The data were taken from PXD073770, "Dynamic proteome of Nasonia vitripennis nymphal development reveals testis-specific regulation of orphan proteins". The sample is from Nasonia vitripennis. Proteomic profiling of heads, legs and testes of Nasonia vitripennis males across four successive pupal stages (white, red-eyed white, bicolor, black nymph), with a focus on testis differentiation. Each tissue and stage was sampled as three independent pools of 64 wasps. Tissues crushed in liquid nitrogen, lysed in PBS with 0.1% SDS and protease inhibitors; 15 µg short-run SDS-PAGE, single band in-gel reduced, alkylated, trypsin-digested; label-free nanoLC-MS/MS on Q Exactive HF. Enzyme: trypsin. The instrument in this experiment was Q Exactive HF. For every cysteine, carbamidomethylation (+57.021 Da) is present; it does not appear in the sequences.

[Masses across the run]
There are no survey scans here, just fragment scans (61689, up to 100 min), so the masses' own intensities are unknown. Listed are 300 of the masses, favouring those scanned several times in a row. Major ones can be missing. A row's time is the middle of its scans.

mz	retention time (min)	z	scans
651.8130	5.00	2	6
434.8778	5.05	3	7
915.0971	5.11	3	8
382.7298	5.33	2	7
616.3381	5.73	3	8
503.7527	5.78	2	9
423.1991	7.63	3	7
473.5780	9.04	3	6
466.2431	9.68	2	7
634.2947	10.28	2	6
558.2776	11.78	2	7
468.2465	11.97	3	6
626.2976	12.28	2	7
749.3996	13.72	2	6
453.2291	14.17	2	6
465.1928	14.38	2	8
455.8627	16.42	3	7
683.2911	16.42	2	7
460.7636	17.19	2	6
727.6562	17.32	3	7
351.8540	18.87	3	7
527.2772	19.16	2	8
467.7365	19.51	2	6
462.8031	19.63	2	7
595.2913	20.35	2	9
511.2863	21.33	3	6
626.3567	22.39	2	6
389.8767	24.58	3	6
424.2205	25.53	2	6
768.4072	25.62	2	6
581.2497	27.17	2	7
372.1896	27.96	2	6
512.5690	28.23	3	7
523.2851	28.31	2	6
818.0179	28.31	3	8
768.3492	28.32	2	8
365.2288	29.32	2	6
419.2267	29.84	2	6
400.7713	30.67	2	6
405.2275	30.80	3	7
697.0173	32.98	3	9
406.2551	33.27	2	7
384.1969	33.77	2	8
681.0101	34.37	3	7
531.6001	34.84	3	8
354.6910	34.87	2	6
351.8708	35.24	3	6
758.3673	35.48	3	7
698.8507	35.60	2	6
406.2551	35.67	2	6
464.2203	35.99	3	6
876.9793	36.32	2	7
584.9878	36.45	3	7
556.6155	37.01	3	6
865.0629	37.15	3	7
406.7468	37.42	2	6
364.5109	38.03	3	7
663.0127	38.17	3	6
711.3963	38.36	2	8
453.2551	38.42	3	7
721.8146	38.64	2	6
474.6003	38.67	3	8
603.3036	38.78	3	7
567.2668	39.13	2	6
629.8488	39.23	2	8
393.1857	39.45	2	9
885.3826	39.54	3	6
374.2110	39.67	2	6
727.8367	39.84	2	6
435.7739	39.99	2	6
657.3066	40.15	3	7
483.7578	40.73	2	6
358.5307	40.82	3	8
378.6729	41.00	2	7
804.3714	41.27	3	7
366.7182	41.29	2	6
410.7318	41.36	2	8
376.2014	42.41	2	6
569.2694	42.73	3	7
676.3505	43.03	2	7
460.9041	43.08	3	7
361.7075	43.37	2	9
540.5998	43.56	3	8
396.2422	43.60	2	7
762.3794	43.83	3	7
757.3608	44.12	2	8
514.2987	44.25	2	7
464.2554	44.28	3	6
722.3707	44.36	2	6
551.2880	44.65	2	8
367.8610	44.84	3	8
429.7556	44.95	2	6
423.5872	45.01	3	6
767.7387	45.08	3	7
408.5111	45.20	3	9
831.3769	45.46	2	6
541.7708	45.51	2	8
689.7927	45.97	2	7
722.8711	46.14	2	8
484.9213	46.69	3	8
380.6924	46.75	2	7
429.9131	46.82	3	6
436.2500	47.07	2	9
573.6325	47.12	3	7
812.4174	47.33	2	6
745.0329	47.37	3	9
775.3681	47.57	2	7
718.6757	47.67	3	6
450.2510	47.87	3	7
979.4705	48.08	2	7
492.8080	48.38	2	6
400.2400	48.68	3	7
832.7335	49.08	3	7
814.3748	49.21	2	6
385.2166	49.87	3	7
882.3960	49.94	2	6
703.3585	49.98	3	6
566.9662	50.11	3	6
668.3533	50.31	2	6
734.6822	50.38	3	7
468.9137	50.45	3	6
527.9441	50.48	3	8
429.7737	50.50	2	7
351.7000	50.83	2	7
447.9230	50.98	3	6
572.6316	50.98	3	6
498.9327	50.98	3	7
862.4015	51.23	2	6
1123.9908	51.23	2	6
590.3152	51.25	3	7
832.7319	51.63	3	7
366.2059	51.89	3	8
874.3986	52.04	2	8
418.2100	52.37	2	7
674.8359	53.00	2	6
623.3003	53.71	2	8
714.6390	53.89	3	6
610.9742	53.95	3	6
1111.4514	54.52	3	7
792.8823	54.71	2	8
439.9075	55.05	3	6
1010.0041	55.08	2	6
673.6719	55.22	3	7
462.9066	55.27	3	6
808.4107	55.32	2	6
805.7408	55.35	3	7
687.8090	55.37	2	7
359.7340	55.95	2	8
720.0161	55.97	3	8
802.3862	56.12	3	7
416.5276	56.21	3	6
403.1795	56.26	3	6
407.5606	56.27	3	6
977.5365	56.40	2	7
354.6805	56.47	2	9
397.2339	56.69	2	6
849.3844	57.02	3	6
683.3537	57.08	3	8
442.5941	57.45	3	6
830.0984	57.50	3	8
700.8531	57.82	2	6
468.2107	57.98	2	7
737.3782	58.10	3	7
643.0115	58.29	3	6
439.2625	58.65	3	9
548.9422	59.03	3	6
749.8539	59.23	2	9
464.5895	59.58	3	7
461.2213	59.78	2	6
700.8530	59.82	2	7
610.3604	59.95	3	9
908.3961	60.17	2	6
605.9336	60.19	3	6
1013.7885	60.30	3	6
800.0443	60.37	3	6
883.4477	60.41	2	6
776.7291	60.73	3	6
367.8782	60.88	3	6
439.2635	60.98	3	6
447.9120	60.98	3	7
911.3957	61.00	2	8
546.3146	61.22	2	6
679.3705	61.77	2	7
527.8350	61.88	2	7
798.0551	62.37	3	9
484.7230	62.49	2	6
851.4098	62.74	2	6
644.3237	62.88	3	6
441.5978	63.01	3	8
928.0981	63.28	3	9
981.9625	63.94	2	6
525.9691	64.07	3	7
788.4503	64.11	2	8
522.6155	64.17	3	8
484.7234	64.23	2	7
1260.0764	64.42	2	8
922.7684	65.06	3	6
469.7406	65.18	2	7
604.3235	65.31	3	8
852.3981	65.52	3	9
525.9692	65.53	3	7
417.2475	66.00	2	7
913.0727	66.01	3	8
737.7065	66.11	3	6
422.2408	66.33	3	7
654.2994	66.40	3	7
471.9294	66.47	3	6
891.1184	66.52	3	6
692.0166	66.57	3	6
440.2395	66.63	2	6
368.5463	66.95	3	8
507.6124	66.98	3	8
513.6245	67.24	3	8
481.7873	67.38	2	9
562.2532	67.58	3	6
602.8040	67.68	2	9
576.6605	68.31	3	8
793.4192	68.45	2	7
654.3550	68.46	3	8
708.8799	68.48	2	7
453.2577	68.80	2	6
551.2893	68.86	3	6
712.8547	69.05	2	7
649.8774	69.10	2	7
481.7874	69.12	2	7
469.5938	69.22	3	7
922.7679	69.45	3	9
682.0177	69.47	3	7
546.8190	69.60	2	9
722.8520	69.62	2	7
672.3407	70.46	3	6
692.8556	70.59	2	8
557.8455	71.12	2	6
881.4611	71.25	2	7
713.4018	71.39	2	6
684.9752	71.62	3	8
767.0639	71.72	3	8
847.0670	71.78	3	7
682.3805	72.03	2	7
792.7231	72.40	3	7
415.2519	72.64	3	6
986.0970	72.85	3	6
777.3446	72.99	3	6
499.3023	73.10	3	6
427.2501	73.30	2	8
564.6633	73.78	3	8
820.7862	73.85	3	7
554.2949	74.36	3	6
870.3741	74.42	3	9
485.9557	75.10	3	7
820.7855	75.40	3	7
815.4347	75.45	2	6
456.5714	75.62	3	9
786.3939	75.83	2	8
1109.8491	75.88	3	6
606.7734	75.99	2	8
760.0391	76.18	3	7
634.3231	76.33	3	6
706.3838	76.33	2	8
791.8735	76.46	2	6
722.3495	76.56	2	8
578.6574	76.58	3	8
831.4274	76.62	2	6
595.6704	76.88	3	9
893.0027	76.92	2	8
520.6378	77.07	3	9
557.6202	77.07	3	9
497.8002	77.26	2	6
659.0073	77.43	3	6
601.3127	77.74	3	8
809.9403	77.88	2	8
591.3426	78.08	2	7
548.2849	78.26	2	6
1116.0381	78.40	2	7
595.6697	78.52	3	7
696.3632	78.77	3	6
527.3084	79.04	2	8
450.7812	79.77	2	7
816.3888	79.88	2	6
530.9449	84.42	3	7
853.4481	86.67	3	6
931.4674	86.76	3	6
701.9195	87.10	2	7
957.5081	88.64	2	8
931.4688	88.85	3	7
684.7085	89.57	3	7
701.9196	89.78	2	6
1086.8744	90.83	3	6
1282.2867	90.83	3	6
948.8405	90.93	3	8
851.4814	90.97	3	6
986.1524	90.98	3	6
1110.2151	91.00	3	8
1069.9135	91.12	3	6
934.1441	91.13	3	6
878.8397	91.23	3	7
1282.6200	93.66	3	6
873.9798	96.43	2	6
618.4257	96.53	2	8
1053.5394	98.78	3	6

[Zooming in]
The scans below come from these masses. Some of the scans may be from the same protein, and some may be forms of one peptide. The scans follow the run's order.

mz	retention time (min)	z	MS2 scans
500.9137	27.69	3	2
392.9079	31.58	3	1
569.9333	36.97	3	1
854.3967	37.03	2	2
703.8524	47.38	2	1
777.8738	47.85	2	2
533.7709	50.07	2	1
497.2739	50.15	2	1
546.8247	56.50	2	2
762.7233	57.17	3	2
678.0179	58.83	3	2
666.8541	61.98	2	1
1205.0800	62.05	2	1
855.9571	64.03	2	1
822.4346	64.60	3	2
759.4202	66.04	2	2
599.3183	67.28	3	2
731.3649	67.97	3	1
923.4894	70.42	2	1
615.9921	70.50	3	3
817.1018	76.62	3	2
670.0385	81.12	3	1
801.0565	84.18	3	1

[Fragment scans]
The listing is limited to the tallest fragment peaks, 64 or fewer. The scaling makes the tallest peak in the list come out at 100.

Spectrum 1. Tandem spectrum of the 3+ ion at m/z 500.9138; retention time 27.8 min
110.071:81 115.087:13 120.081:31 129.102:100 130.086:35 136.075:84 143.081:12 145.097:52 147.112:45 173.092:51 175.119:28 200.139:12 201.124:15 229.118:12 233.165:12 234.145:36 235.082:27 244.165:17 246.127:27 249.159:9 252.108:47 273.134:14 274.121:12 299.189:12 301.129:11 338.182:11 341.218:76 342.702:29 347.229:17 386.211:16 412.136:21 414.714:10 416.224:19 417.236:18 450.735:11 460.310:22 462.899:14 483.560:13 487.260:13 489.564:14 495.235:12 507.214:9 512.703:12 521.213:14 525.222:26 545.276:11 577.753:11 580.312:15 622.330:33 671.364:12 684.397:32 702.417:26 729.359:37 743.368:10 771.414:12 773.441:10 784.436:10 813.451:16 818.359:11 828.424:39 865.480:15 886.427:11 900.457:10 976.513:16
Identified fragments: [(147.112, "y1"), (234.145, "y2"), (347.229, "y3"), (460.310, "y4"), (299.189, "y5 2+"), (684.397, "y6"), (342.702, "y6 2+"), (813.451, "y7"), (976.513, "y8"), (462.899, "y11 3+"), (252.108, "b2"), (412.136, "b3"), (525.222, "b4"), (521.213, "b8 2+"), (577.753, "b9 2+"), (129.102, "y1-H2O"), (130.086, "y1-NH3"), (235.082, "b2-NH3"), (507.214, "b4-H2O"), (512.703, "b8-NH3 2+"), (495.235, "precursor-NH3 3+"), (338.182, "SHL internal"), (110.071, "H immonium"), (136.075, "Y immonium")]
Likeliest peptide: NHCLYESHLISK
Estimated probability: 0.99
Protein: Uncharacterized protein (A0A7M7LKT4)

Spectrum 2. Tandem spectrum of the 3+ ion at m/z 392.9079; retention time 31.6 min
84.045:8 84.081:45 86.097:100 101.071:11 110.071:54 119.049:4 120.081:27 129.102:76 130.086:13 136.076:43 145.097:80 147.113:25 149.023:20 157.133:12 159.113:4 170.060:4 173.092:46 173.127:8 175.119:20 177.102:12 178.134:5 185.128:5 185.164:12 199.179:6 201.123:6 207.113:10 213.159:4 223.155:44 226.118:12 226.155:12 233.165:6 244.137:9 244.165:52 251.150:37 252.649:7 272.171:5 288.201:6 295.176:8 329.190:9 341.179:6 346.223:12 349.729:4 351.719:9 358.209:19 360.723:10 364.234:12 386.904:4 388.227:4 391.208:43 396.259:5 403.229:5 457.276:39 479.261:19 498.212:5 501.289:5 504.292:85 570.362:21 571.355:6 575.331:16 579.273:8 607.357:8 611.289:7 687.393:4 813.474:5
Identified fragments: [(147.113, "y1"), (244.165, "y2"), (358.209, "y3"), (457.276, "y4"), (570.362, "y5"), (349.729, "y6 2+"), (813.474, "y7"), (251.150, "b2"), (364.234, "b3"), (479.261, "b4"), (607.357, "b5"), (360.723, "b6 2+"), (129.102, "y1-H2O"), (130.086, "y1-NH3"), (226.155, "y2-H2O"), (341.179, "y3-NH3"), (346.223, "b3-H2O"), (295.176, "b5-H2O 2+"), (351.719, "b6-H2O 2+"), (223.155, "a2"), (386.904, "precursor-H2O 3+"), (185.164, "LV-CO internal"), (213.159, "LV internal"), (84.081, "K-NH3 immonium"), (86.097, "L/I immonium"), (110.071, "H immonium")]
Likeliest peptide: HIIDKLVNPK
Estimated probability: 0.99
Protein: Uncharacterized protein (A0A7M7LKT4)

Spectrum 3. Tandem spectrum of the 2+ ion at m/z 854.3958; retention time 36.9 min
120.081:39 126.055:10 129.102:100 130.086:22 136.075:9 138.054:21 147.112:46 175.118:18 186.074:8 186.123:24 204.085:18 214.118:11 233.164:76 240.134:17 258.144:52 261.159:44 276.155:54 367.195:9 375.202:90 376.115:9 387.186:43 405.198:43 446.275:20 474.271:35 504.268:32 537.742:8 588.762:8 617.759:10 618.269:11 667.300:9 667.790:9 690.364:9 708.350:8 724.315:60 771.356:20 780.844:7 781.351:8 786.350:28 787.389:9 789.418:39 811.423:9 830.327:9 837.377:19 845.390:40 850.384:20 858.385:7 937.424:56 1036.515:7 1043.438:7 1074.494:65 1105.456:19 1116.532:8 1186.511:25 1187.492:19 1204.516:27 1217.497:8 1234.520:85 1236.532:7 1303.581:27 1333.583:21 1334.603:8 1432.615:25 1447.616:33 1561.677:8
Identified fragments: [(147.112, "y1"), (276.155, "y2"), (405.198, "y3"), (504.268, "y4"), (690.364, "y6"), (850.384, "y7"), (937.424, "y8"), (1074.494, "y9"), (537.742, "y9 2+"), (1234.520, "y10"), (617.759, "y10 2+"), (1333.583, "y11"), (667.300, "y11 2+"), (1447.616, "y12"), (724.315, "y12 2+"), (261.159, "b2"), (375.202, "b3"), (474.271, "b4"), (771.356, "b6"), (858.385, "b7"), (1105.456, "b9"), (1204.516, "b10"), (1303.581, "b11"), (1432.615, "b12"), (1561.677, "b13"), (781.351, "b13 2+"), (129.102, "y1-H2O"), (130.086, "y1-NH3"), (258.144, "y2-H2O"), (387.186, "y3-H2O"), (1217.497, "y10-NH3"), (1186.511, "b10-H2O"), (1187.492, "b10-NH3"), (233.164, "a2"), (446.275, "a4"), (845.390, "precursor-H2O 2+"), (186.123, "NV-CO internal"), (214.118, "NV internal"), (120.081, "F immonium")]
Likeliest peptide: FINVCHSCSVVEEK
Estimated probability: 0.99
Protein: Uncharacterized protein (A0A7M7LKT4)

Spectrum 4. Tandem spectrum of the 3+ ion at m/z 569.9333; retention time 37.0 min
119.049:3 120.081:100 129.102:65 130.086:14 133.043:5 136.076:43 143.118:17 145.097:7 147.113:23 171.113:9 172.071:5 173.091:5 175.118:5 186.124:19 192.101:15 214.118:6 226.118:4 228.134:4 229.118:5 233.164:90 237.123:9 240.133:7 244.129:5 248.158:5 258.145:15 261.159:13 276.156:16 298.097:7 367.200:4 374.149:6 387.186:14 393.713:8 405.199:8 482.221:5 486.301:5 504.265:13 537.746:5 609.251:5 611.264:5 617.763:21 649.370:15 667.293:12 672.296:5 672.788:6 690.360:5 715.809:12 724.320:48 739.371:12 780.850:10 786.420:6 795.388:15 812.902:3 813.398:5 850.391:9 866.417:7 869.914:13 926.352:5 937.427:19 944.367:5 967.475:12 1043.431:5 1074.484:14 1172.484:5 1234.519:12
The same neutral mass as scan 3, at another charge and at about the same time. Recurring here: that scan's y7, y8, y9, y9 2+, y10, y10 2+, y11 2+ and y12 2+.
Identified fragments: [(147.113, "y1"), (276.156, "y2"), (405.199, "y3"), (504.265, "y4"), (690.360, "y6"), (850.391, "y7"), (937.427, "y8"), (1074.484, "y9"), (537.746, "y9 2+"), (1234.519, "y10"), (617.763, "y10 2+"), (667.293, "y11 2+"), (724.320, "y12 2+"), (780.850, "y13 2+"), (261.159, "b2"), (129.102, "y1-H2O"), (130.086, "y1-NH3"), (258.145, "y2-H2O"), (387.186, "y3-H2O"), (609.251, "y10-NH3 2+"), (715.809, "y12-NH3 2+"), (233.164, "a2"), (186.124, "NV-CO internal"), (214.118, "NV internal"), (228.134, "IN internal"), (229.118, "VE internal"), (298.097, "CH internal"), (374.149, "NVC internal"), (120.081, "F immonium"), (133.043, "C(cam) immonium")]
Likeliest peptide: FINVCHSCSVVEEK
Estimated probability: 0.99
Protein: Uncharacterized protein (A0A7M7LKT4)

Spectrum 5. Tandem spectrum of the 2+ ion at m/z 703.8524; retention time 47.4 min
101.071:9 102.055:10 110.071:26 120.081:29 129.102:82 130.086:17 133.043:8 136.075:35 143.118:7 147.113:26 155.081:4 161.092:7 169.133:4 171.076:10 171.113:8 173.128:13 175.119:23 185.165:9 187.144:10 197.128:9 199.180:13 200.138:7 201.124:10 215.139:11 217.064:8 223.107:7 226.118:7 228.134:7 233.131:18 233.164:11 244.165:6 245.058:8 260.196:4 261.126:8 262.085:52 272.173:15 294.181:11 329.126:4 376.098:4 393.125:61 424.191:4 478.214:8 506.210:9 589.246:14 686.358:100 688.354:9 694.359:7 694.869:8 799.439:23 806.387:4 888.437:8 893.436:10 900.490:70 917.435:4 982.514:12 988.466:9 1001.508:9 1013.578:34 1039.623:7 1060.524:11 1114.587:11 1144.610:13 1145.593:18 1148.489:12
Identified fragments: [(175.119, "y1"), (686.358, "y6"), (799.439, "y7"), (900.490, "y8"), (1013.578, "y9"), (1144.610, "y10"), (262.085, "b2"), (393.125, "b3"), (506.210, "b4"), (245.058, "b2-NH3"), (329.126, "b3-CH4SO"), (376.098, "b3-NH3"), (589.246, "b5-H2O"), (478.214, "a4"), (101.071, "Q immonium")]
Likeliest peptide: M(ox)NMITIPQQASR as its M+1 isotope
Estimated probability: 0.99
Protein: Uncharacterized protein (A0A7M7LKT4)

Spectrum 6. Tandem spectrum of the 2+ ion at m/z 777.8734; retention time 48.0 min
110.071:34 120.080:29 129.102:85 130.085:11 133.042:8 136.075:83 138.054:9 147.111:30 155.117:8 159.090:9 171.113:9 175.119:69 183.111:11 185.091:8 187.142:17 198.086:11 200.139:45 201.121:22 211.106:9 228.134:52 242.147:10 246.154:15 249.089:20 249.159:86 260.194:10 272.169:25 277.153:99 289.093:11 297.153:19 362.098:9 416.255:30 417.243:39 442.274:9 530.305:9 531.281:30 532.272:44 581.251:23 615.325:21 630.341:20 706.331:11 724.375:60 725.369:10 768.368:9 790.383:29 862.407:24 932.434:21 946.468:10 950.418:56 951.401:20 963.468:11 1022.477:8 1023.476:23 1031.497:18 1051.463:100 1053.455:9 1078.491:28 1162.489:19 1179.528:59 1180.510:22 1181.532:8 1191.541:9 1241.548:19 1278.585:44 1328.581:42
Identified fragments: [(175.119, "y1"), (246.154, "y2"), (416.255, "y4"), (531.281, "y5"), (630.341, "y6"), (790.383, "y7"), (950.418, "y8"), (1051.463, "y9"), (1179.528, "y10"), (1278.585, "y11"), (277.153, "b2"), (1162.489, "y10-NH3"), (581.251, "y10-H2O 2+"), (249.159, "a2"), (171.113, "AV internal"), (200.139, "VQ-CO internal"), (228.134, "VQ internal"), (242.147, "AVA internal"), (133.042, "C(cam) immonium"), (136.075, "Y immonium")]
Likeliest peptide: IYVQTCCVDAVAR
Estimated probability: 0.99
Protein: Uncharacterized protein (A0A7M7LKT4)

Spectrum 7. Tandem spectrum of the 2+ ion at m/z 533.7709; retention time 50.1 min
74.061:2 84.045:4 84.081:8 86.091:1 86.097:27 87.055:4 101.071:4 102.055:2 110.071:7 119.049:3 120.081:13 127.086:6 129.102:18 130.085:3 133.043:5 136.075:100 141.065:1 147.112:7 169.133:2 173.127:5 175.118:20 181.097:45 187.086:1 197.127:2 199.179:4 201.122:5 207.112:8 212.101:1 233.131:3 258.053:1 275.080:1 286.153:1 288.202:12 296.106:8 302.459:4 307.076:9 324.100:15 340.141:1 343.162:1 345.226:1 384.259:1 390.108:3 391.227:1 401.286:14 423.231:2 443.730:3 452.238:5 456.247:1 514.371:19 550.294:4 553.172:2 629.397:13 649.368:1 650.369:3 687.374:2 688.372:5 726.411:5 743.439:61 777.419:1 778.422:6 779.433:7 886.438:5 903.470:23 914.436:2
Identified fragments: [(175.118, "y1"), (288.202, "y2"), (401.286, "y3"), (514.371, "y4"), (629.397, "y5"), (743.439, "y6"), (903.470, "y7"), (452.238, "y7 2+"), (324.100, "b2"), (553.172, "b4"), (384.259, "y3-NH3"), (726.411, "y6-NH3"), (886.438, "y7-NH3"), (296.106, "a2"), (275.080, "CN internal"), (343.162, "NDI internal"), (390.108, "CND internal"), (456.247, "NDIL internal"), (86.097, "L/I immonium"), (87.055, "N immonium"), (133.043, "C(cam) immonium"), (136.075, "Y immonium")]
Likeliest peptide: YCNDILLR
Estimated probability: 0.99
Protein: Uncharacterized protein (A0A7M7LKT4)

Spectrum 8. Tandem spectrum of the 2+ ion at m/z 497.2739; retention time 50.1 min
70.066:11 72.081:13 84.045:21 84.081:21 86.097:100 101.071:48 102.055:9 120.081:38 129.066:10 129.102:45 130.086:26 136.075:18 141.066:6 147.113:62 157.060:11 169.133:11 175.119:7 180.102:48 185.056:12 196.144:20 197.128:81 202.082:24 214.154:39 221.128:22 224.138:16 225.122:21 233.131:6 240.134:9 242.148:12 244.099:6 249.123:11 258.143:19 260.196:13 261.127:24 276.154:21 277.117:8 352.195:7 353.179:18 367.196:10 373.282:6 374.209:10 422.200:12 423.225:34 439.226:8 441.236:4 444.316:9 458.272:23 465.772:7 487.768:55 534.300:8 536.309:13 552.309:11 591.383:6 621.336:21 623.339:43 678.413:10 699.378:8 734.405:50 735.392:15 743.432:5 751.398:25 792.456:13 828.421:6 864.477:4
Identified fragments: [(147.113, "y1"), (260.196, "y2"), (373.282, "y3"), (444.316, "y4"), (591.383, "y5"), (678.413, "y6"), (792.456, "y7"), (202.082, "b2"), (129.102, "y1-H2O"), (130.086, "y1-NH3"), (185.056, "b2-NH3"), (84.081, "K-NH3 immonium"), (86.097, "L/I immonium"), (120.081, "F immonium")]
Likeliest peptide: SNNSFALLK
Estimated probability: 0.99
Protein: Uncharacterized protein (A0A7M7LKT4)
Probable co-eluting peptide: QLQSLFEK, 2+, precursor 496.77. Ions: b2 242.148, y2 276.154, y3 423.225, y4 536.309, y5 623.339, y6 751.398, y7 864.477

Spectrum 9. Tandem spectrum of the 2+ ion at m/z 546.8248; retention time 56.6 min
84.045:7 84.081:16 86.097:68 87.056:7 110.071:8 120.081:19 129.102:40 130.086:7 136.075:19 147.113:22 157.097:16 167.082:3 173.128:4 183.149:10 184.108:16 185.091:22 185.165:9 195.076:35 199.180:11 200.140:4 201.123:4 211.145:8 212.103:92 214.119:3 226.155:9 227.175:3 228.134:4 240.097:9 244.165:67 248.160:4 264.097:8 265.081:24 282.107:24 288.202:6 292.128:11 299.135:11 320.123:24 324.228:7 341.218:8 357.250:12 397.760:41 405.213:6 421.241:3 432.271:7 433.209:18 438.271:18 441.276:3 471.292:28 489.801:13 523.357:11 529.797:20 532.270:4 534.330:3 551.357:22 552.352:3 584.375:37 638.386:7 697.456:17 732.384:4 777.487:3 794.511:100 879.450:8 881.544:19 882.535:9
Identified fragments: [(147.113, "y1"), (244.165, "y2"), (357.250, "y3"), (471.292, "y4"), (584.375, "y5"), (697.456, "y6"), (794.511, "y7"), (397.760, "y7 2+"), (881.544, "y8"), (441.276, "y8 2+"), (489.801, "y9 2+"), (212.103, "b2"), (299.135, "b3"), (129.102, "y1-H2O"), (130.086, "y1-NH3"), (226.155, "y2-H2O"), (777.487, "y7-NH3"), (432.271, "y8-H2O 2+"), (195.076, "b2-NH3"), (282.107, "b3-NH3"), (87.056, "a1"), (184.108, "a2"), (157.097, "PS-CO internal"), (167.082, "PS-H2O internal"), (183.149, "PL-CO internal"), (185.091, "PS internal"), (199.180, "LI-CO internal"), (200.140, "IN-CO internal"), (211.145, "PL internal"), (227.175, "LI internal"), (228.134, "IN internal"), (324.228, "PLI internal"), (341.218, "LIN internal"), (438.271, "PLIN internal"), (551.357, "PLINL internal"), (84.081, "K-NH3 immonium"), (86.097, "L/I immonium")]
Likeliest peptide: NPSPLINLPK
Estimated probability: 0.99
Protein: Uncharacterized protein (A0A7M7LKT4)

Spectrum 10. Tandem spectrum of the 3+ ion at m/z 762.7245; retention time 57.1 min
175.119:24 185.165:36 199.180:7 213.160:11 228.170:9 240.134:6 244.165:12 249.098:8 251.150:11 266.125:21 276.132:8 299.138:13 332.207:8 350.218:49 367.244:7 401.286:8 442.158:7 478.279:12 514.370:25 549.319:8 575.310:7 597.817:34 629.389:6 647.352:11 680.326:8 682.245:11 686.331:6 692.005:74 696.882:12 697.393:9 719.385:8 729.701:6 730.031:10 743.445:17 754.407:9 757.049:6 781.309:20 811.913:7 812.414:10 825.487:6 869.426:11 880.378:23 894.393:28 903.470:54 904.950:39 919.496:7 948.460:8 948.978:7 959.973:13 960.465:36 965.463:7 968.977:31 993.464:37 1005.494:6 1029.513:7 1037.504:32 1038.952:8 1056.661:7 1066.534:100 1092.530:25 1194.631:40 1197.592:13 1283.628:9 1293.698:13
Compared with scan 7, the neutral mass is about 1219.62 Da heavier. Recurring here: scan 7's y1, y3, y4, y6 and y7.
Identified fragments: [(175.119, "y1"), (401.286, "y3"), (514.370, "y4"), (743.445, "y6"), (903.470, "y7"), (1066.534, "y8"), (1194.631, "y9"), (597.817, "y9 2+"), (1293.698, "y10"), (647.352, "y10 2+"), (696.882, "y11 2+"), (754.407, "y12 2+"), (811.913, "y13 2+"), (869.426, "y14 2+"), (904.950, "y15 2+"), (968.977, "y16 2+"), (1037.504, "y17 2+"), (692.005, "y17 3+"), (729.701, "y18 3+"), (213.160, "b2"), (350.218, "b3"), (478.279, "b4"), (549.319, "b5"), (894.393, "b8"), (993.464, "b9"), (1092.530, "b10"), (959.973, "y16-H2O 2+"), (960.465, "y16-NH3 2+"), (332.207, "b3-H2O"), (185.165, "a2"), (965.463, "a9"), (757.049, "precursor-NH3 3+"), (228.170, "VK internal"), (251.150, "IH internal"), (266.125, "HQ internal"), (730.031, "y18 3+ 13C"), (812.414, "y13 2+ 13C")]
Likeliest peptide: VIHQADDDVVKYCNDILLR
Estimated probability: 0.99
Protein: Uncharacterized protein (A0A7M7LKT4)

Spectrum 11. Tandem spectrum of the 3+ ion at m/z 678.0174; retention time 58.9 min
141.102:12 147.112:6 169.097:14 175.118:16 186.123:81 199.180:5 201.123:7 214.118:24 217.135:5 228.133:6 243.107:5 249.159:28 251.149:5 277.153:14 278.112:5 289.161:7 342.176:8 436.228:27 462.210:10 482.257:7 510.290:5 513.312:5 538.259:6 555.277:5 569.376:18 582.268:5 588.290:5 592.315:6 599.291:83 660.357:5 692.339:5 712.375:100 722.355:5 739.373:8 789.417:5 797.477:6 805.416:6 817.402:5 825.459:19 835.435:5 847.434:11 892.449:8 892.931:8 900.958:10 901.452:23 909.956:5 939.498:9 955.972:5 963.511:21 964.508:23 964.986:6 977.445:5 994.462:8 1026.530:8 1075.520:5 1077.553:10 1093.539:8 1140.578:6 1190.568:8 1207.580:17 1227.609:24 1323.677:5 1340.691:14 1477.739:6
Identified fragments: [(175.118, "y1"), (289.161, "y2"), (436.228, "y3"), (599.291, "y4"), (712.375, "y5"), (825.459, "y6"), (939.498, "y7"), (1026.530, "y8"), (1140.578, "y9"), (1227.609, "y10"), (1340.691, "y11"), (1477.739, "y12"), (739.373, "y12 2+"), (909.956, "y15 2+"), (214.118, "b2"), (342.176, "b3"), (692.339, "b6"), (805.416, "b7"), (892.449, "b8"), (1093.539, "b10"), (1207.580, "b11"), (582.268, "y4-NH3"), (1323.677, "y11-NH3"), (900.958, "y15-H2O 2+"), (901.452, "y15-NH3 2+"), (538.259, "b5-NH3"), (1075.520, "b10-H2O"), (1190.568, "b11-NH3"), (186.123, "a2"), (201.123, "LS internal"), (228.133, "VQ internal"), (243.107, "QN internal"), (249.159, "LY-CO internal"), (251.149, "HL internal"), (277.153, "LY internal")]
Likeliest peptide: NVQNVHLSNSNILYFNR
Estimated probability: 0.99
Protein: Uncharacterized protein (A0A7M7LKT4)

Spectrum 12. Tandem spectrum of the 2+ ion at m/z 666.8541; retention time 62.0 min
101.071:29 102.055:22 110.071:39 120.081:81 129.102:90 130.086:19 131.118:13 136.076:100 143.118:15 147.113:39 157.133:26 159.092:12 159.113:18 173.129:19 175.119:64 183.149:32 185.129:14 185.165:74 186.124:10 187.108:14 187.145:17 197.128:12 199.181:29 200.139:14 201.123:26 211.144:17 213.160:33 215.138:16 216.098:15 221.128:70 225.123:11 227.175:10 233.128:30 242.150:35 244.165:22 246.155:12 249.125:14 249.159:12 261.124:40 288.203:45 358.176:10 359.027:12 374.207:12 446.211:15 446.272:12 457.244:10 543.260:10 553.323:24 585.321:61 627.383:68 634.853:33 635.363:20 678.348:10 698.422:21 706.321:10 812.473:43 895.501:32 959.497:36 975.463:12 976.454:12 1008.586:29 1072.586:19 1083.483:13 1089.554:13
Identified fragments: [(175.119, "y1"), (288.203, "y2"), (627.383, "y5"), (698.422, "y6"), (812.473, "y7"), (959.497, "y8"), (1072.586, "y9"), (585.321, "y10 2+"), (261.124, "b2"), (374.207, "b3"), (706.321, "b6"), (895.501, "y8-CH4SO"), (1008.586, "y9-CH4SO"), (553.323, "y10-CH4SO 2+"), (457.244, "b4-CH4SO"), (233.128, "a2"), (634.853, "precursor-CH4SO 2+"), (358.176, "PLM(ox) internal"), (543.260, "PLM(ox)NA internal"), (102.055, "E immonium"), (136.076, "Y immonium")]
Likeliest peptide: YPLM(ox)NAPIELR
Estimated probability: 0.99
Protein: Uncharacterized protein (A0A7M7LKT4)

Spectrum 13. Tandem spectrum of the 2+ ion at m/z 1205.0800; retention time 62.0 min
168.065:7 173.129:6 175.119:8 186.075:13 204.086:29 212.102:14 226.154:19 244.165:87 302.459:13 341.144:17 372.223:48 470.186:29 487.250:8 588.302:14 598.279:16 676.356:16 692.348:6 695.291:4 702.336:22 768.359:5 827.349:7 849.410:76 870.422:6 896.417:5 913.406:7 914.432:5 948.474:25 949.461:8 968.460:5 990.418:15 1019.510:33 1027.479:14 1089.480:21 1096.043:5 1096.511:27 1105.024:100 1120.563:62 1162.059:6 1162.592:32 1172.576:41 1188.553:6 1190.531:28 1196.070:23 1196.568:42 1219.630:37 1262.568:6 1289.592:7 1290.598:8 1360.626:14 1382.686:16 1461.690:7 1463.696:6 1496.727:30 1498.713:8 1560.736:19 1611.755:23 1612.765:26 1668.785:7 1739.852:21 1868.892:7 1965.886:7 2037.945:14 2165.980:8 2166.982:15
Identified fragments: [(244.165, "y2"), (372.223, "y4"), (487.250, "y5"), (588.302, "y6"), (702.336, "y7"), (849.410, "y8"), (948.474, "y9"), (1019.510, "y10"), (1120.563, "y11"), (1219.630, "y12"), (1382.686, "y13"), (1496.727, "y14"), (1611.755, "y15"), (1739.852, "y16"), (870.422, "y16 2+"), (1868.892, "y17"), (1105.024, "y20 2+"), (1027.479, "b9"), (1190.531, "b10"), (1289.592, "b11"), (1461.690, "b13"), (1560.736, "b14"), (2037.945, "b18"), (2165.980, "b20"), (226.154, "y2-H2O"), (1096.511, "y20-NH3 2+"), (173.129, "a2"), (1196.070, "precursor-H2O 2+"), (1196.568, "precursor-NH3 2+"), (212.102, "PN internal"), (341.144, "PNE internal"), (470.186, "PNEE internal"), (598.279, "PNEEK internal"), (1290.598, "b11 13C"), (1612.765, "y15 13C"), (2166.982, "b20 13C")]
Likeliest peptide: SLPNEEKDNYVTAVFNTDGAPK
Estimated probability: 0.99
Protein: Uncharacterized protein (A0A7M7LKT4)

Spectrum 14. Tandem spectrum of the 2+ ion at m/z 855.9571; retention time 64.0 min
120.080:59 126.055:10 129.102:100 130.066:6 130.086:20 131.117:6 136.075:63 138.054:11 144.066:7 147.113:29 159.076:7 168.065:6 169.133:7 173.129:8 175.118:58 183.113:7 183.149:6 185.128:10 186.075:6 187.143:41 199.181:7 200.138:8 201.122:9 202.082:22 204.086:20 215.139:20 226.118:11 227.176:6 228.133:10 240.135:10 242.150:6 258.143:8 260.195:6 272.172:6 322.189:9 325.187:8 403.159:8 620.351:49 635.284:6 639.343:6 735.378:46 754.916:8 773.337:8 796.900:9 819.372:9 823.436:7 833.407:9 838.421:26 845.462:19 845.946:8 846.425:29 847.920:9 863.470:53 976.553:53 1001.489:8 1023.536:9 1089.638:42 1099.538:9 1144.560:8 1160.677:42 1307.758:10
Identified fragments: [(175.118, "y1"), (620.351, "y5"), (735.378, "y6"), (863.470, "y7"), (976.553, "y8"), (1089.638, "y9"), (1160.677, "y10"), (1307.758, "y11"), (754.916, "y13 2+"), (202.082, "b2"), (403.159, "b4"), (845.462, "y7-H2O"), (185.128, "AL internal"), (199.181, "LL-CO internal"), (227.176, "LL internal"), (120.080, "F immonium")]
Likeliest peptide: SNNSFALLKDGQFIR as its M+1 isotope
Estimated probability: 0.99
Protein: Uncharacterized protein (A0A7M7LKT4)

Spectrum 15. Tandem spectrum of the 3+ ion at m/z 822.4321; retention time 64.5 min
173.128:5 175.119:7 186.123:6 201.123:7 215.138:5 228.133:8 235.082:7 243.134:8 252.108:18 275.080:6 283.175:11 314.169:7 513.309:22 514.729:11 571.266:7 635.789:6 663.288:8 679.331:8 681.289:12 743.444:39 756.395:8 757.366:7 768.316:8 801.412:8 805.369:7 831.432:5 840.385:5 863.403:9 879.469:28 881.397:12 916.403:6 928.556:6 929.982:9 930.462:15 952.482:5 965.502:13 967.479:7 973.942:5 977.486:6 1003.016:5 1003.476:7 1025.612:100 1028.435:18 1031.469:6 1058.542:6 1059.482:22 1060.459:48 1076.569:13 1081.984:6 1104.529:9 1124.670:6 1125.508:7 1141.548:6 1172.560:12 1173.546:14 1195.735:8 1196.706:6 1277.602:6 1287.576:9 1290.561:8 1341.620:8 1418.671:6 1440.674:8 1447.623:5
Identified fragments: [(743.444, "y7"), (928.556, "y9"), (1025.612, "y10"), (513.309, "y10 2+"), (1124.670, "y11"), (1195.735, "y12"), (252.108, "b2"), (681.289, "b6"), (768.316, "b7"), (881.397, "b8"), (1028.435, "b9"), (514.729, "b9 2+"), (1141.548, "b10"), (571.266, "b10 2+"), (635.789, "b11 2+"), (1341.620, "b12"), (1440.674, "b13"), (235.082, "b2-NH3"), (663.288, "b6-H2O"), (863.403, "b8-H2O"), (1277.602, "b12-CH4SO"), (173.128, "TV-CO internal"), (186.123, "GK internal"), (201.123, "TV internal"), (215.138, "LE-CO internal"), (243.134, "LE internal"), (283.175, "PGK internal"), (314.169, "LEA internal")]
Likeliest peptide: NHNDTVSLM(ox)LEAVPGKPPVFGVK
Estimated probability: 0.99
Protein: Uncharacterized protein (A0A7M7LKT4)

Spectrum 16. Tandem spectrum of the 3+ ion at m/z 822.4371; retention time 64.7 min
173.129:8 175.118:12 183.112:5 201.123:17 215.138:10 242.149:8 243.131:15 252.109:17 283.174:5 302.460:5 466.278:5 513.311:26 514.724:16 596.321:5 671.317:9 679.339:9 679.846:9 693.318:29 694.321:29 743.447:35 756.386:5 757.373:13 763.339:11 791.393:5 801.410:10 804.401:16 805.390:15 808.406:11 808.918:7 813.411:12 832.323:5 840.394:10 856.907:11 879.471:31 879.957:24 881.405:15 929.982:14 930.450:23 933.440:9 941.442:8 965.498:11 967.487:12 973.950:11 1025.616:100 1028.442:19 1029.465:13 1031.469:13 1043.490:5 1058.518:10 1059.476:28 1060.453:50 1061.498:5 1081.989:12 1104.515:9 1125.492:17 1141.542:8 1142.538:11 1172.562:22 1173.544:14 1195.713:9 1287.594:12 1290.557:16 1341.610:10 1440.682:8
The same precursor as scan 15 and at about the same time. Recurring here: that scan's b9 2+, b10, b12, b13, y7, y10, y10 2+ and y12.
Identified fragments: [(743.447, "y7"), (1025.616, "y10"), (513.311, "y10 2+"), (1195.713, "y12"), (252.109, "b2"), (881.405, "b8"), (1028.442, "b9"), (514.724, "b9 2+"), (1141.542, "b10"), (1341.610, "b12"), (671.317, "b12 2+"), (1440.682, "b13"), (283.174, "PGK internal"), (1142.538, "b10 13C")]
Likeliest peptide: NHNDTVSLM(ox)LEAVPGKPPVFGVK
Estimated probability: 0.90
Protein: Uncharacterized protein (A0A7M7LKT4)

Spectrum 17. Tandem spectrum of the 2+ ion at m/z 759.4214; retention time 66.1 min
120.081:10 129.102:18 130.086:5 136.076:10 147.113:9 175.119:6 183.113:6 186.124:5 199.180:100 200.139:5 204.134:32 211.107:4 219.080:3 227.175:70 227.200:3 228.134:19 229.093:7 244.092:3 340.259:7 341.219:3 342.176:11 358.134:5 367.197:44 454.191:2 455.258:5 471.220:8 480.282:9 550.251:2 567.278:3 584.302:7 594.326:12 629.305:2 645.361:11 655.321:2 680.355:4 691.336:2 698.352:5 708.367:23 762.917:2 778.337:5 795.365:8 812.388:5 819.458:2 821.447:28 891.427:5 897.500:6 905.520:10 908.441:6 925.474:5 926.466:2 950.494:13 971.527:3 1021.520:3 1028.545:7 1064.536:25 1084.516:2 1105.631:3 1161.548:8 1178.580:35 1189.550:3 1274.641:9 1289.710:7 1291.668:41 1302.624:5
Identified fragments: [(147.113, "y1"), (204.134, "y2"), (367.197, "y3"), (480.282, "y4"), (594.326, "y5"), (708.367, "y6"), (821.447, "y7"), (950.494, "y8"), (1064.536, "y9"), (1178.580, "y10"), (1291.668, "y11"), (227.175, "b2"), (340.259, "b3"), (129.102, "y1-H2O"), (130.086, "y1-NH3"), (186.124, "y2-H2O"), (691.336, "y6-NH3"), (1161.548, "y10-NH3"), (1274.641, "y11-NH3"), (680.355, "b6-NH3"), (199.180, "a2"), (200.139, "LN-CO internal"), (228.134, "LN internal"), (229.093, "NN internal"), (244.092, "NE internal"), (341.219, "ILN internal"), (342.176, "LNN internal"), (358.134, "NNE internal"), (455.258, "ILNN internal"), (471.220, "LNNE internal"), (136.076, "Y immonium")]
Likeliest peptide: IILNNELNNIYGK
Estimated probability: 0.99
Protein: Uncharacterized protein (A0A7M7LKT4)

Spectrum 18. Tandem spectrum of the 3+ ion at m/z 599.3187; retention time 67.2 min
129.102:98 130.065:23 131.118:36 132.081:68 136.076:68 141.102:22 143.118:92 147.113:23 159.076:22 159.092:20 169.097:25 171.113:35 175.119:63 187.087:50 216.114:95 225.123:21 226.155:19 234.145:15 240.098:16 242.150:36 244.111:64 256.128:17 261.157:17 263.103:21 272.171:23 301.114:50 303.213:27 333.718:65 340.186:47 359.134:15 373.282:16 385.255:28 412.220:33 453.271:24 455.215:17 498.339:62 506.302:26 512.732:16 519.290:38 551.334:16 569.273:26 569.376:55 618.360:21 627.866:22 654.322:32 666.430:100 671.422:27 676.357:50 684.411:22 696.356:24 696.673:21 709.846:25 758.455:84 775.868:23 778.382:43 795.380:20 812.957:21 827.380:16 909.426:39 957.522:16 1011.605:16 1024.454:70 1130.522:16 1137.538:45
Identified fragments: [(175.119, "y1"), (272.171, "y2"), (385.255, "y3"), (498.339, "y4"), (569.376, "y5"), (666.430, "y6"), (333.718, "y6 2+"), (1130.522, "b9"), (136.076, "Y immonium")]
Likeliest peptide: YKQYLFDGDPAIIPR
Estimated probability: 0.90
Protein: Uncharacterized protein (A0A7M7LKT4)
Probable co-eluting peptide: GWDQGLLDMCVSEKR, 3+, precursor 598.62. Ions: y2 303.213, b3 359.134, y4 519.290, y5 618.360, y6 778.382, y7 909.426, y8 1024.454, y9 1137.538

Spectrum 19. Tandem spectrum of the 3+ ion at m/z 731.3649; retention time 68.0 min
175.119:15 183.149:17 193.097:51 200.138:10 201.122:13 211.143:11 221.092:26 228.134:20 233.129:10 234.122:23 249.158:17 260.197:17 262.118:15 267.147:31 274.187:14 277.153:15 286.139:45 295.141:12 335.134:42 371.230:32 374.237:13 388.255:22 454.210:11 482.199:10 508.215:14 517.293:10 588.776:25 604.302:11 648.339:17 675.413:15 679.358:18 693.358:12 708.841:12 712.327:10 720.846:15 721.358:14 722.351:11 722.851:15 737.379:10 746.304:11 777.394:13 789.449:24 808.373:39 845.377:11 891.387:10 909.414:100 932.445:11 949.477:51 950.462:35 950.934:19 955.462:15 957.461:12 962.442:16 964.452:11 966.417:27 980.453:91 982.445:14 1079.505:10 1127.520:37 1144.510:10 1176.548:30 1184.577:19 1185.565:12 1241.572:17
Identified fragments: [(260.197, "y2"), (374.237, "y3"), (675.413, "y6"), (789.449, "y7"), (949.477, "y8"), (286.139, "b3"), (1144.510, "b11"), (932.445, "y8-NH3"), (1127.520, "b11-NH3")]
Likeliest peptide: IGDIPSSSICNVCNSTINLK
Estimated probability: 0.90
Protein: Uncharacterized protein (A0A7M7LKT4)

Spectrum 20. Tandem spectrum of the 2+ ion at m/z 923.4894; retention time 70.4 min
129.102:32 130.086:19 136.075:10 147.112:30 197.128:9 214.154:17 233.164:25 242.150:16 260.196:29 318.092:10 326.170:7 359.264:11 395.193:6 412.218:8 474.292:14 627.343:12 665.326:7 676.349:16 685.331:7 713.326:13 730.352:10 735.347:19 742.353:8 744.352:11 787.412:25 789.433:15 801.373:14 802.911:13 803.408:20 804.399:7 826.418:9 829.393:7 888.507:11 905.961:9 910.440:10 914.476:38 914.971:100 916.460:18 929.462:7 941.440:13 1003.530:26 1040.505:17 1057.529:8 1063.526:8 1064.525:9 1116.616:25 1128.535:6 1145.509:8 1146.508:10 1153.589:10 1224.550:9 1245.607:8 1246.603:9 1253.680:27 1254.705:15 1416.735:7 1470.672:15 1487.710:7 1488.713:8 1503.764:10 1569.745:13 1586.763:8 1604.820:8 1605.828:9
Identified fragments: [(147.112, "y1"), (260.196, "y2"), (359.264, "y3"), (474.292, "y4"), (676.349, "y6"), (789.433, "y7"), (888.507, "y8"), (1003.530, "y9"), (1116.616, "y10"), (1253.680, "y11"), (627.343, "y11 2+"), (1416.735, "y12"), (1503.764, "y13"), (1604.820, "y14"), (802.911, "y14 2+"), (242.150, "b2"), (730.352, "b6"), (1057.529, "b9"), (1487.710, "b13"), (744.352, "b13 2+"), (1586.763, "b14"), (129.102, "y1-H2O"), (130.086, "y1-NH3"), (326.170, "b3-NH3"), (412.218, "b4-H2O"), (713.326, "b6-NH3"), (826.418, "b7-NH3"), (941.440, "b8-NH3"), (1040.505, "b9-NH3"), (1153.589, "b10-NH3"), (1470.672, "b13-NH3"), (735.347, "b13-H2O 2+"), (1569.745, "b14-NH3"), (214.154, "a2"), (914.476, "precursor-H2O 2+"), (914.971, "precursor-NH3 2+"), (318.092, "SDD internal"), (136.075, "Y immonium"), (803.408, "y14 2+ 13C"), (1488.713, "b13 13C"), (1605.828, "y14 13C")]
Likeliest peptide: QLTSYHLDVLSDDVIK
Estimated probability: 0.90
Protein: Uncharacterized protein (A0A7M7LKT4)
Probable co-eluting peptide: AYHEQLSVSEITNACFEPANQMVK, 3+, precursor 922.77. Ions: b6 742.353, y7 787.412, y8 916.460, y9 1063.526

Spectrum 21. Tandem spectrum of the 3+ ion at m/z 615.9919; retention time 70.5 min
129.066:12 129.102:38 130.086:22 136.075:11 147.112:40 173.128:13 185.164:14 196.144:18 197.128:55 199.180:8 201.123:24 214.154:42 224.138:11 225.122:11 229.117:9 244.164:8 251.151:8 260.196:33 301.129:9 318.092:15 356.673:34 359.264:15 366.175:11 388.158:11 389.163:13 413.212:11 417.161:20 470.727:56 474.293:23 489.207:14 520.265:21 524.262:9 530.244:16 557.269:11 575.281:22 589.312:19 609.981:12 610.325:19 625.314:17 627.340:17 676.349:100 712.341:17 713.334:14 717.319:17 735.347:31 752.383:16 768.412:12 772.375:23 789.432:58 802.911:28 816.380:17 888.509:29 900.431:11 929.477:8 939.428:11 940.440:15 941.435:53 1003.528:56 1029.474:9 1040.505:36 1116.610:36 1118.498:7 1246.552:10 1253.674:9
The same neutral mass as scan 20, in a different charge state and at about the same time. The peaks in common include that scan's y6, y7, y8, y9, y10, y11, y11 2+ and y14 2+.
Identified fragments: [(147.112, "y1"), (260.196, "y2"), (359.264, "y3"), (474.293, "y4"), (589.312, "y5"), (676.349, "y6"), (789.432, "y7"), (888.509, "y8"), (1003.528, "y9"), (1116.610, "y10"), (1253.674, "y11"), (627.340, "y11 2+"), (752.383, "y13 2+"), (802.911, "y14 2+"), (129.102, "y1-H2O"), (130.086, "y1-NH3"), (224.138, "b2-H2O"), (225.122, "b2-NH3"), (575.281, "b5-H2O"), (712.341, "b6-H2O"), (356.673, "b6-H2O 2+"), (413.212, "b7-H2O 2+"), (940.440, "b8-H2O"), (941.435, "b8-NH3"), (470.727, "b8-H2O 2+"), (1040.505, "b9-NH3"), (520.265, "b9-H2O 2+"), (735.347, "b13-H2O 2+"), (214.154, "a2"), (609.981, "precursor-H2O 3+"), (173.128, "LS-CO internal"), (201.123, "LS internal"), (229.117, "LD internal"), (251.151, "HL internal"), (301.129, "YH internal"), (318.092, "SDD internal"), (366.175, "HLD internal"), (388.158, "SYH internal"), (417.161, "SDDV internal"), (489.207, "TSYH internal"), (136.075, "Y immonium")]
Likeliest peptide: QLTSYHLDVLSDDVIK
Estimated probability: 0.99
Protein: Uncharacterized protein (A0A7M7LKT4)

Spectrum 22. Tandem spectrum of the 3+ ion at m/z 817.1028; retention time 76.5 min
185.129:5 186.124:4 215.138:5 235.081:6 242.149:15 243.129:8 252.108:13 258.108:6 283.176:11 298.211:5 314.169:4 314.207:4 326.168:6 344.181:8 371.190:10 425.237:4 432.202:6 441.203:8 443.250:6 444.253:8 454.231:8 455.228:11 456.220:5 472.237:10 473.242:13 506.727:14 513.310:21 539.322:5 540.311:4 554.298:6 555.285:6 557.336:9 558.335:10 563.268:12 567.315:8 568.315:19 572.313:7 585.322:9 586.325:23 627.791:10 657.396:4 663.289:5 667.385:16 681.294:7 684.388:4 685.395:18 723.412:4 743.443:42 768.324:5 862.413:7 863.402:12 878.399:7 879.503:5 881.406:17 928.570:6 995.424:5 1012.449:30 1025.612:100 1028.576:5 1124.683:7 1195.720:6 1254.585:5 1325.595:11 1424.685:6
Relative to scan 15, the neutral mass is about 15.99 Da lighter. Recurring here: scan 15's b7, b8, y7, y9, y10, y10 2+, y11 and y12. Moved by the same mass, divided by the ion's charge: scan 15's b9 to 1012.449, b9 2+ to 506.727, b10 2+ to 563.268, b11 2+ to 627.791, b13 to 1424.685.
Identified fragments: [(743.443, "y7"), (928.570, "y9"), (1025.612, "y10"), (513.310, "y10 2+"), (1124.683, "y11"), (1195.720, "y12"), (252.108, "b2"), (681.294, "b6"), (768.324, "b7"), (881.406, "b8"), (441.203, "b8 2+"), (1012.449, "b9"), (506.727, "b9 2+"), (563.268, "b10 2+"), (1254.585, "b11"), (627.791, "b11 2+"), (1325.595, "b12"), (1424.685, "b13"), (235.081, "b2-NH3"), (663.289, "b6-H2O"), (863.402, "b8-H2O"), (432.202, "b8-H2O 2+"), (995.424, "b9-NH3"), (186.124, "GK internal"), (283.176, "PGK internal"), (314.169, "LEA internal")]
Likeliest peptide: NHNDTVSLMLEAVPGKPPVFGVK
Estimated probability: 0.99
Protein: Uncharacterized protein (A0A7M7LKT4)

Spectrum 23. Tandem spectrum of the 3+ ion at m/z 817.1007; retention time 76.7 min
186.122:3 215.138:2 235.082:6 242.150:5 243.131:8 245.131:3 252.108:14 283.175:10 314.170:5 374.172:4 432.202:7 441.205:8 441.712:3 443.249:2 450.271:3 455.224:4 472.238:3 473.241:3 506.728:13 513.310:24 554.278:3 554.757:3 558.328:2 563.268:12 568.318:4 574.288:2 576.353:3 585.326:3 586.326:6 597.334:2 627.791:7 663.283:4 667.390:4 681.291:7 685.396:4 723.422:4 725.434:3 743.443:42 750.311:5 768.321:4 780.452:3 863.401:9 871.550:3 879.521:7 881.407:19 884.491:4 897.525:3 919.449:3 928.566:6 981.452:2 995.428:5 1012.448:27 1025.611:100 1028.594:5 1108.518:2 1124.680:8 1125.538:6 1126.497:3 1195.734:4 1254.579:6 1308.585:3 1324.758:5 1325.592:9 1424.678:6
Same precursor as scan 22 and at about the same time. Shared peaks include scan 22's b11, b11 2+, b13, y7, y9, y10, y10 2+ and y11.
Identified fragments: [(450.271, "y4"), (743.443, "y7"), (928.566, "y9"), (1025.611, "y10"), (513.310, "y10 2+"), (1124.680, "y11"), (1324.758, "y13"), (252.108, "b2"), (681.291, "b6"), (768.321, "b7"), (881.407, "b8"), (441.205, "b8 2+"), (1012.448, "b9"), (506.728, "b9 2+"), (1125.538, "b10"), (563.268, "b10 2+"), (1254.579, "b11"), (627.791, "b11 2+"), (1424.678, "b13"), (235.082, "b2-NH3"), (663.283, "b6-H2O"), (750.311, "b7-H2O"), (863.401, "b8-H2O"), (432.202, "b8-H2O 2+"), (995.428, "b9-NH3"), (1108.518, "b10-NH3"), (554.757, "b10-NH3 2+"), (1308.585, "b12-NH3"), (186.122, "GK internal"), (215.138, "LE-CO internal"), (243.131, "LE internal"), (245.131, "LM internal"), (283.175, "PGK internal"), (314.170, "LEA internal"), (374.172, "MLE internal"), (576.353, "PGKPPV internal"), (597.334, "PPVFGV internal")]
Likeliest peptide: NHNDTVSLMLEAVPGKPPVFGVK
Estimated probability: 0.99
Protein: Uncharacterized protein (A0A7M7LKT4)

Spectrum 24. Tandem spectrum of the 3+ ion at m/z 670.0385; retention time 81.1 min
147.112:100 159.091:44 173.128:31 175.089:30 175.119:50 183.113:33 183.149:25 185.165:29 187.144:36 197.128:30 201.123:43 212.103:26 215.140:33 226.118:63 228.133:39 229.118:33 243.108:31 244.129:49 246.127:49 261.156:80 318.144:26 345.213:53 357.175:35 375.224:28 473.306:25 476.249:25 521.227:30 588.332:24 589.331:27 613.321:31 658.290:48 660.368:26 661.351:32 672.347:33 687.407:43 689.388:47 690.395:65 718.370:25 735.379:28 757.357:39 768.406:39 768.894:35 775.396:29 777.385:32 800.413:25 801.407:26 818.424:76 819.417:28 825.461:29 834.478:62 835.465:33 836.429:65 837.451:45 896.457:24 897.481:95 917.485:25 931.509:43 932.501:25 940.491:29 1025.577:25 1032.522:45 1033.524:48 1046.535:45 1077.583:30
Identified fragments: [(147.112, "y1"), (261.156, "y2"), (473.306, "y4"), (588.332, "y5"), (687.407, "y6"), (834.478, "y7"), (1077.583, "y9"), (940.491, "y16 2+"), (818.424, "b7"), (931.509, "b8"), (1046.535, "b9"), (661.351, "b11 2+"), (768.406, "b13 2+"), (244.129, "y2-NH3"), (660.368, "y11-H2O 2+"), (800.413, "b7-H2O"), (801.407, "b7-NH3")]
Likeliest peptide: KPNMTVFLDKFVDLVNK
Estimated probability: 0.99
Protein: Uncharacterized protein (A0A7M7LKT4)

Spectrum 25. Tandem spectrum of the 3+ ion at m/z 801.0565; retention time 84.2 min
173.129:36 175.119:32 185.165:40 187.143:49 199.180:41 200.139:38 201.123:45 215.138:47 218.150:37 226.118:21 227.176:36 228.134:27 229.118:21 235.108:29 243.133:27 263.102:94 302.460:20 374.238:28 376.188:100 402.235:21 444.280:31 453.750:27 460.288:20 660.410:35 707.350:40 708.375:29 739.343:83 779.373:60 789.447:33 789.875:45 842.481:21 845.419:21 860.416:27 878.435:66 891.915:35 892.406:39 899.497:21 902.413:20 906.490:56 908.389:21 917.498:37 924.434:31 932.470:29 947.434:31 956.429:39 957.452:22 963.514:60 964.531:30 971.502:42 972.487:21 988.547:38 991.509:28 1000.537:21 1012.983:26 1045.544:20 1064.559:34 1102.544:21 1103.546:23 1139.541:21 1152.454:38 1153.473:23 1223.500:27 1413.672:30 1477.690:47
Identified fragments: [(218.150, "y2"), (374.238, "y4"), (971.502, "y9"), (1102.544, "y10"), (1477.690, "y13"), (739.343, "y13 2+"), (789.875, "y14 2+"), (891.915, "y16 2+"), (956.429, "y17 2+"), (1012.983, "y18 2+"), (263.102, "b2"), (376.188, "b3"), (200.139, "y2-H2O"), (201.123, "y2-NH3"), (707.350, "y13-CH4SO 2+"), (924.434, "y17-CH4SO 2+"), (947.434, "y17-H2O 2+"), (235.108, "a2"), (228.134, "GVA internal"), (1103.546, "y10 13C")]
Likeliest peptide: FDIIEGFTPDYMHM(ox)ALEGVAK as its M+1 isotope
Estimated probability: 0.90
Protein: Uncharacterized protein (A0A7M7LKT4)

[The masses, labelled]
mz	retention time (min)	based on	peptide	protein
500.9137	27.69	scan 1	NHCLYESHLISK	Uncharacterized protein (A0A7M7LKT4)
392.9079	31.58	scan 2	HIIDKLVNPK	Uncharacterized protein (A0A7M7LKT4)
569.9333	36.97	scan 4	FINVCHSCSVVEEK	Uncharacterized protein (A0A7M7LKT4)
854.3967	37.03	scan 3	FINVCHSCSVVEEK	Uncharacterized protein (A0A7M7LKT4)
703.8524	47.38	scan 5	M(ox)NMITIPQQASR as its M+1 isotope	Uncharacterized protein (A0A7M7LKT4)
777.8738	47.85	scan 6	IYVQTCCVDAVAR	Uncharacterized protein (A0A7M7LKT4)
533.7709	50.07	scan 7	YCNDILLR	Uncharacterized protein (A0A7M7LKT4)
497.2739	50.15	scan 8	SNNSFALLK	Uncharacterized protein (A0A7M7LKT4)
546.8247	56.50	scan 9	NPSPLINLPK	Uncharacterized protein (A0A7M7LKT4)
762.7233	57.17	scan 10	VIHQADDDVVKYCNDILLR	Uncharacterized protein (A0A7M7LKT4)
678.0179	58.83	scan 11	NVQNVHLSNSNILYFNR	Uncharacterized protein (A0A7M7LKT4)
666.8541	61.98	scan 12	YPLM(ox)NAPIELR	Uncharacterized protein (A0A7M7LKT4)
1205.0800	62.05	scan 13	SLPNEEKDNYVTAVFNTDGAPK	Uncharacterized protein (A0A7M7LKT4)
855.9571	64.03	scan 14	SNNSFALLKDGQFIR as its M+1 isotope	Uncharacterized protein (A0A7M7LKT4)
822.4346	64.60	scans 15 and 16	NHNDTVSLM(ox)LEAVPGKPPVFGVK	Uncharacterized protein (A0A7M7LKT4)
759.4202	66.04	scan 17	IILNNELNNIYGK	Uncharacterized protein (A0A7M7LKT4)
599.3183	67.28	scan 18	YKQYLFDGDPAIIPR	Uncharacterized protein (A0A7M7LKT4)
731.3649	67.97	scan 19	IGDIPSSSICNVCNSTINLK	Uncharacterized protein (A0A7M7LKT4)
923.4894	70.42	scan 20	QLTSYHLDVLSDDVIK	Uncharacterized protein (A0A7M7LKT4)
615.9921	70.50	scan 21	QLTSYHLDVLSDDVIK	Uncharacterized protein (A0A7M7LKT4)
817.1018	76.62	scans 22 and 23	NHNDTVSLMLEAVPGKPPVFGVK	Uncharacterized protein (A0A7M7LKT4)
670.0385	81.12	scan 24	KPNMTVFLDKFVDLVNK	Uncharacterized protein (A0A7M7LKT4)
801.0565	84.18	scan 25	FDIIEGFTPDYMHM(ox)ALEGVAK as its M+1 isotope	Uncharacterized protein (A0A7M7LKT4)

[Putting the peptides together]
- Scans 1, 2, 3, 4, 5, 6, 7, 8, 9, 10, 11, 12, 13, 14, 15, 16, 17, 18, 19, 20, 21, 22, 23, 24 and 25: 20 peptides of Uncharacterized protein (A0A7M7LKT4). These scans cover residues 4-18, 93-105, 172-181, 200-219, 276-297, 335-351, 367-379, 409-489, 495-506, 641-690, 717-728 and 731-745 of its 819 residues.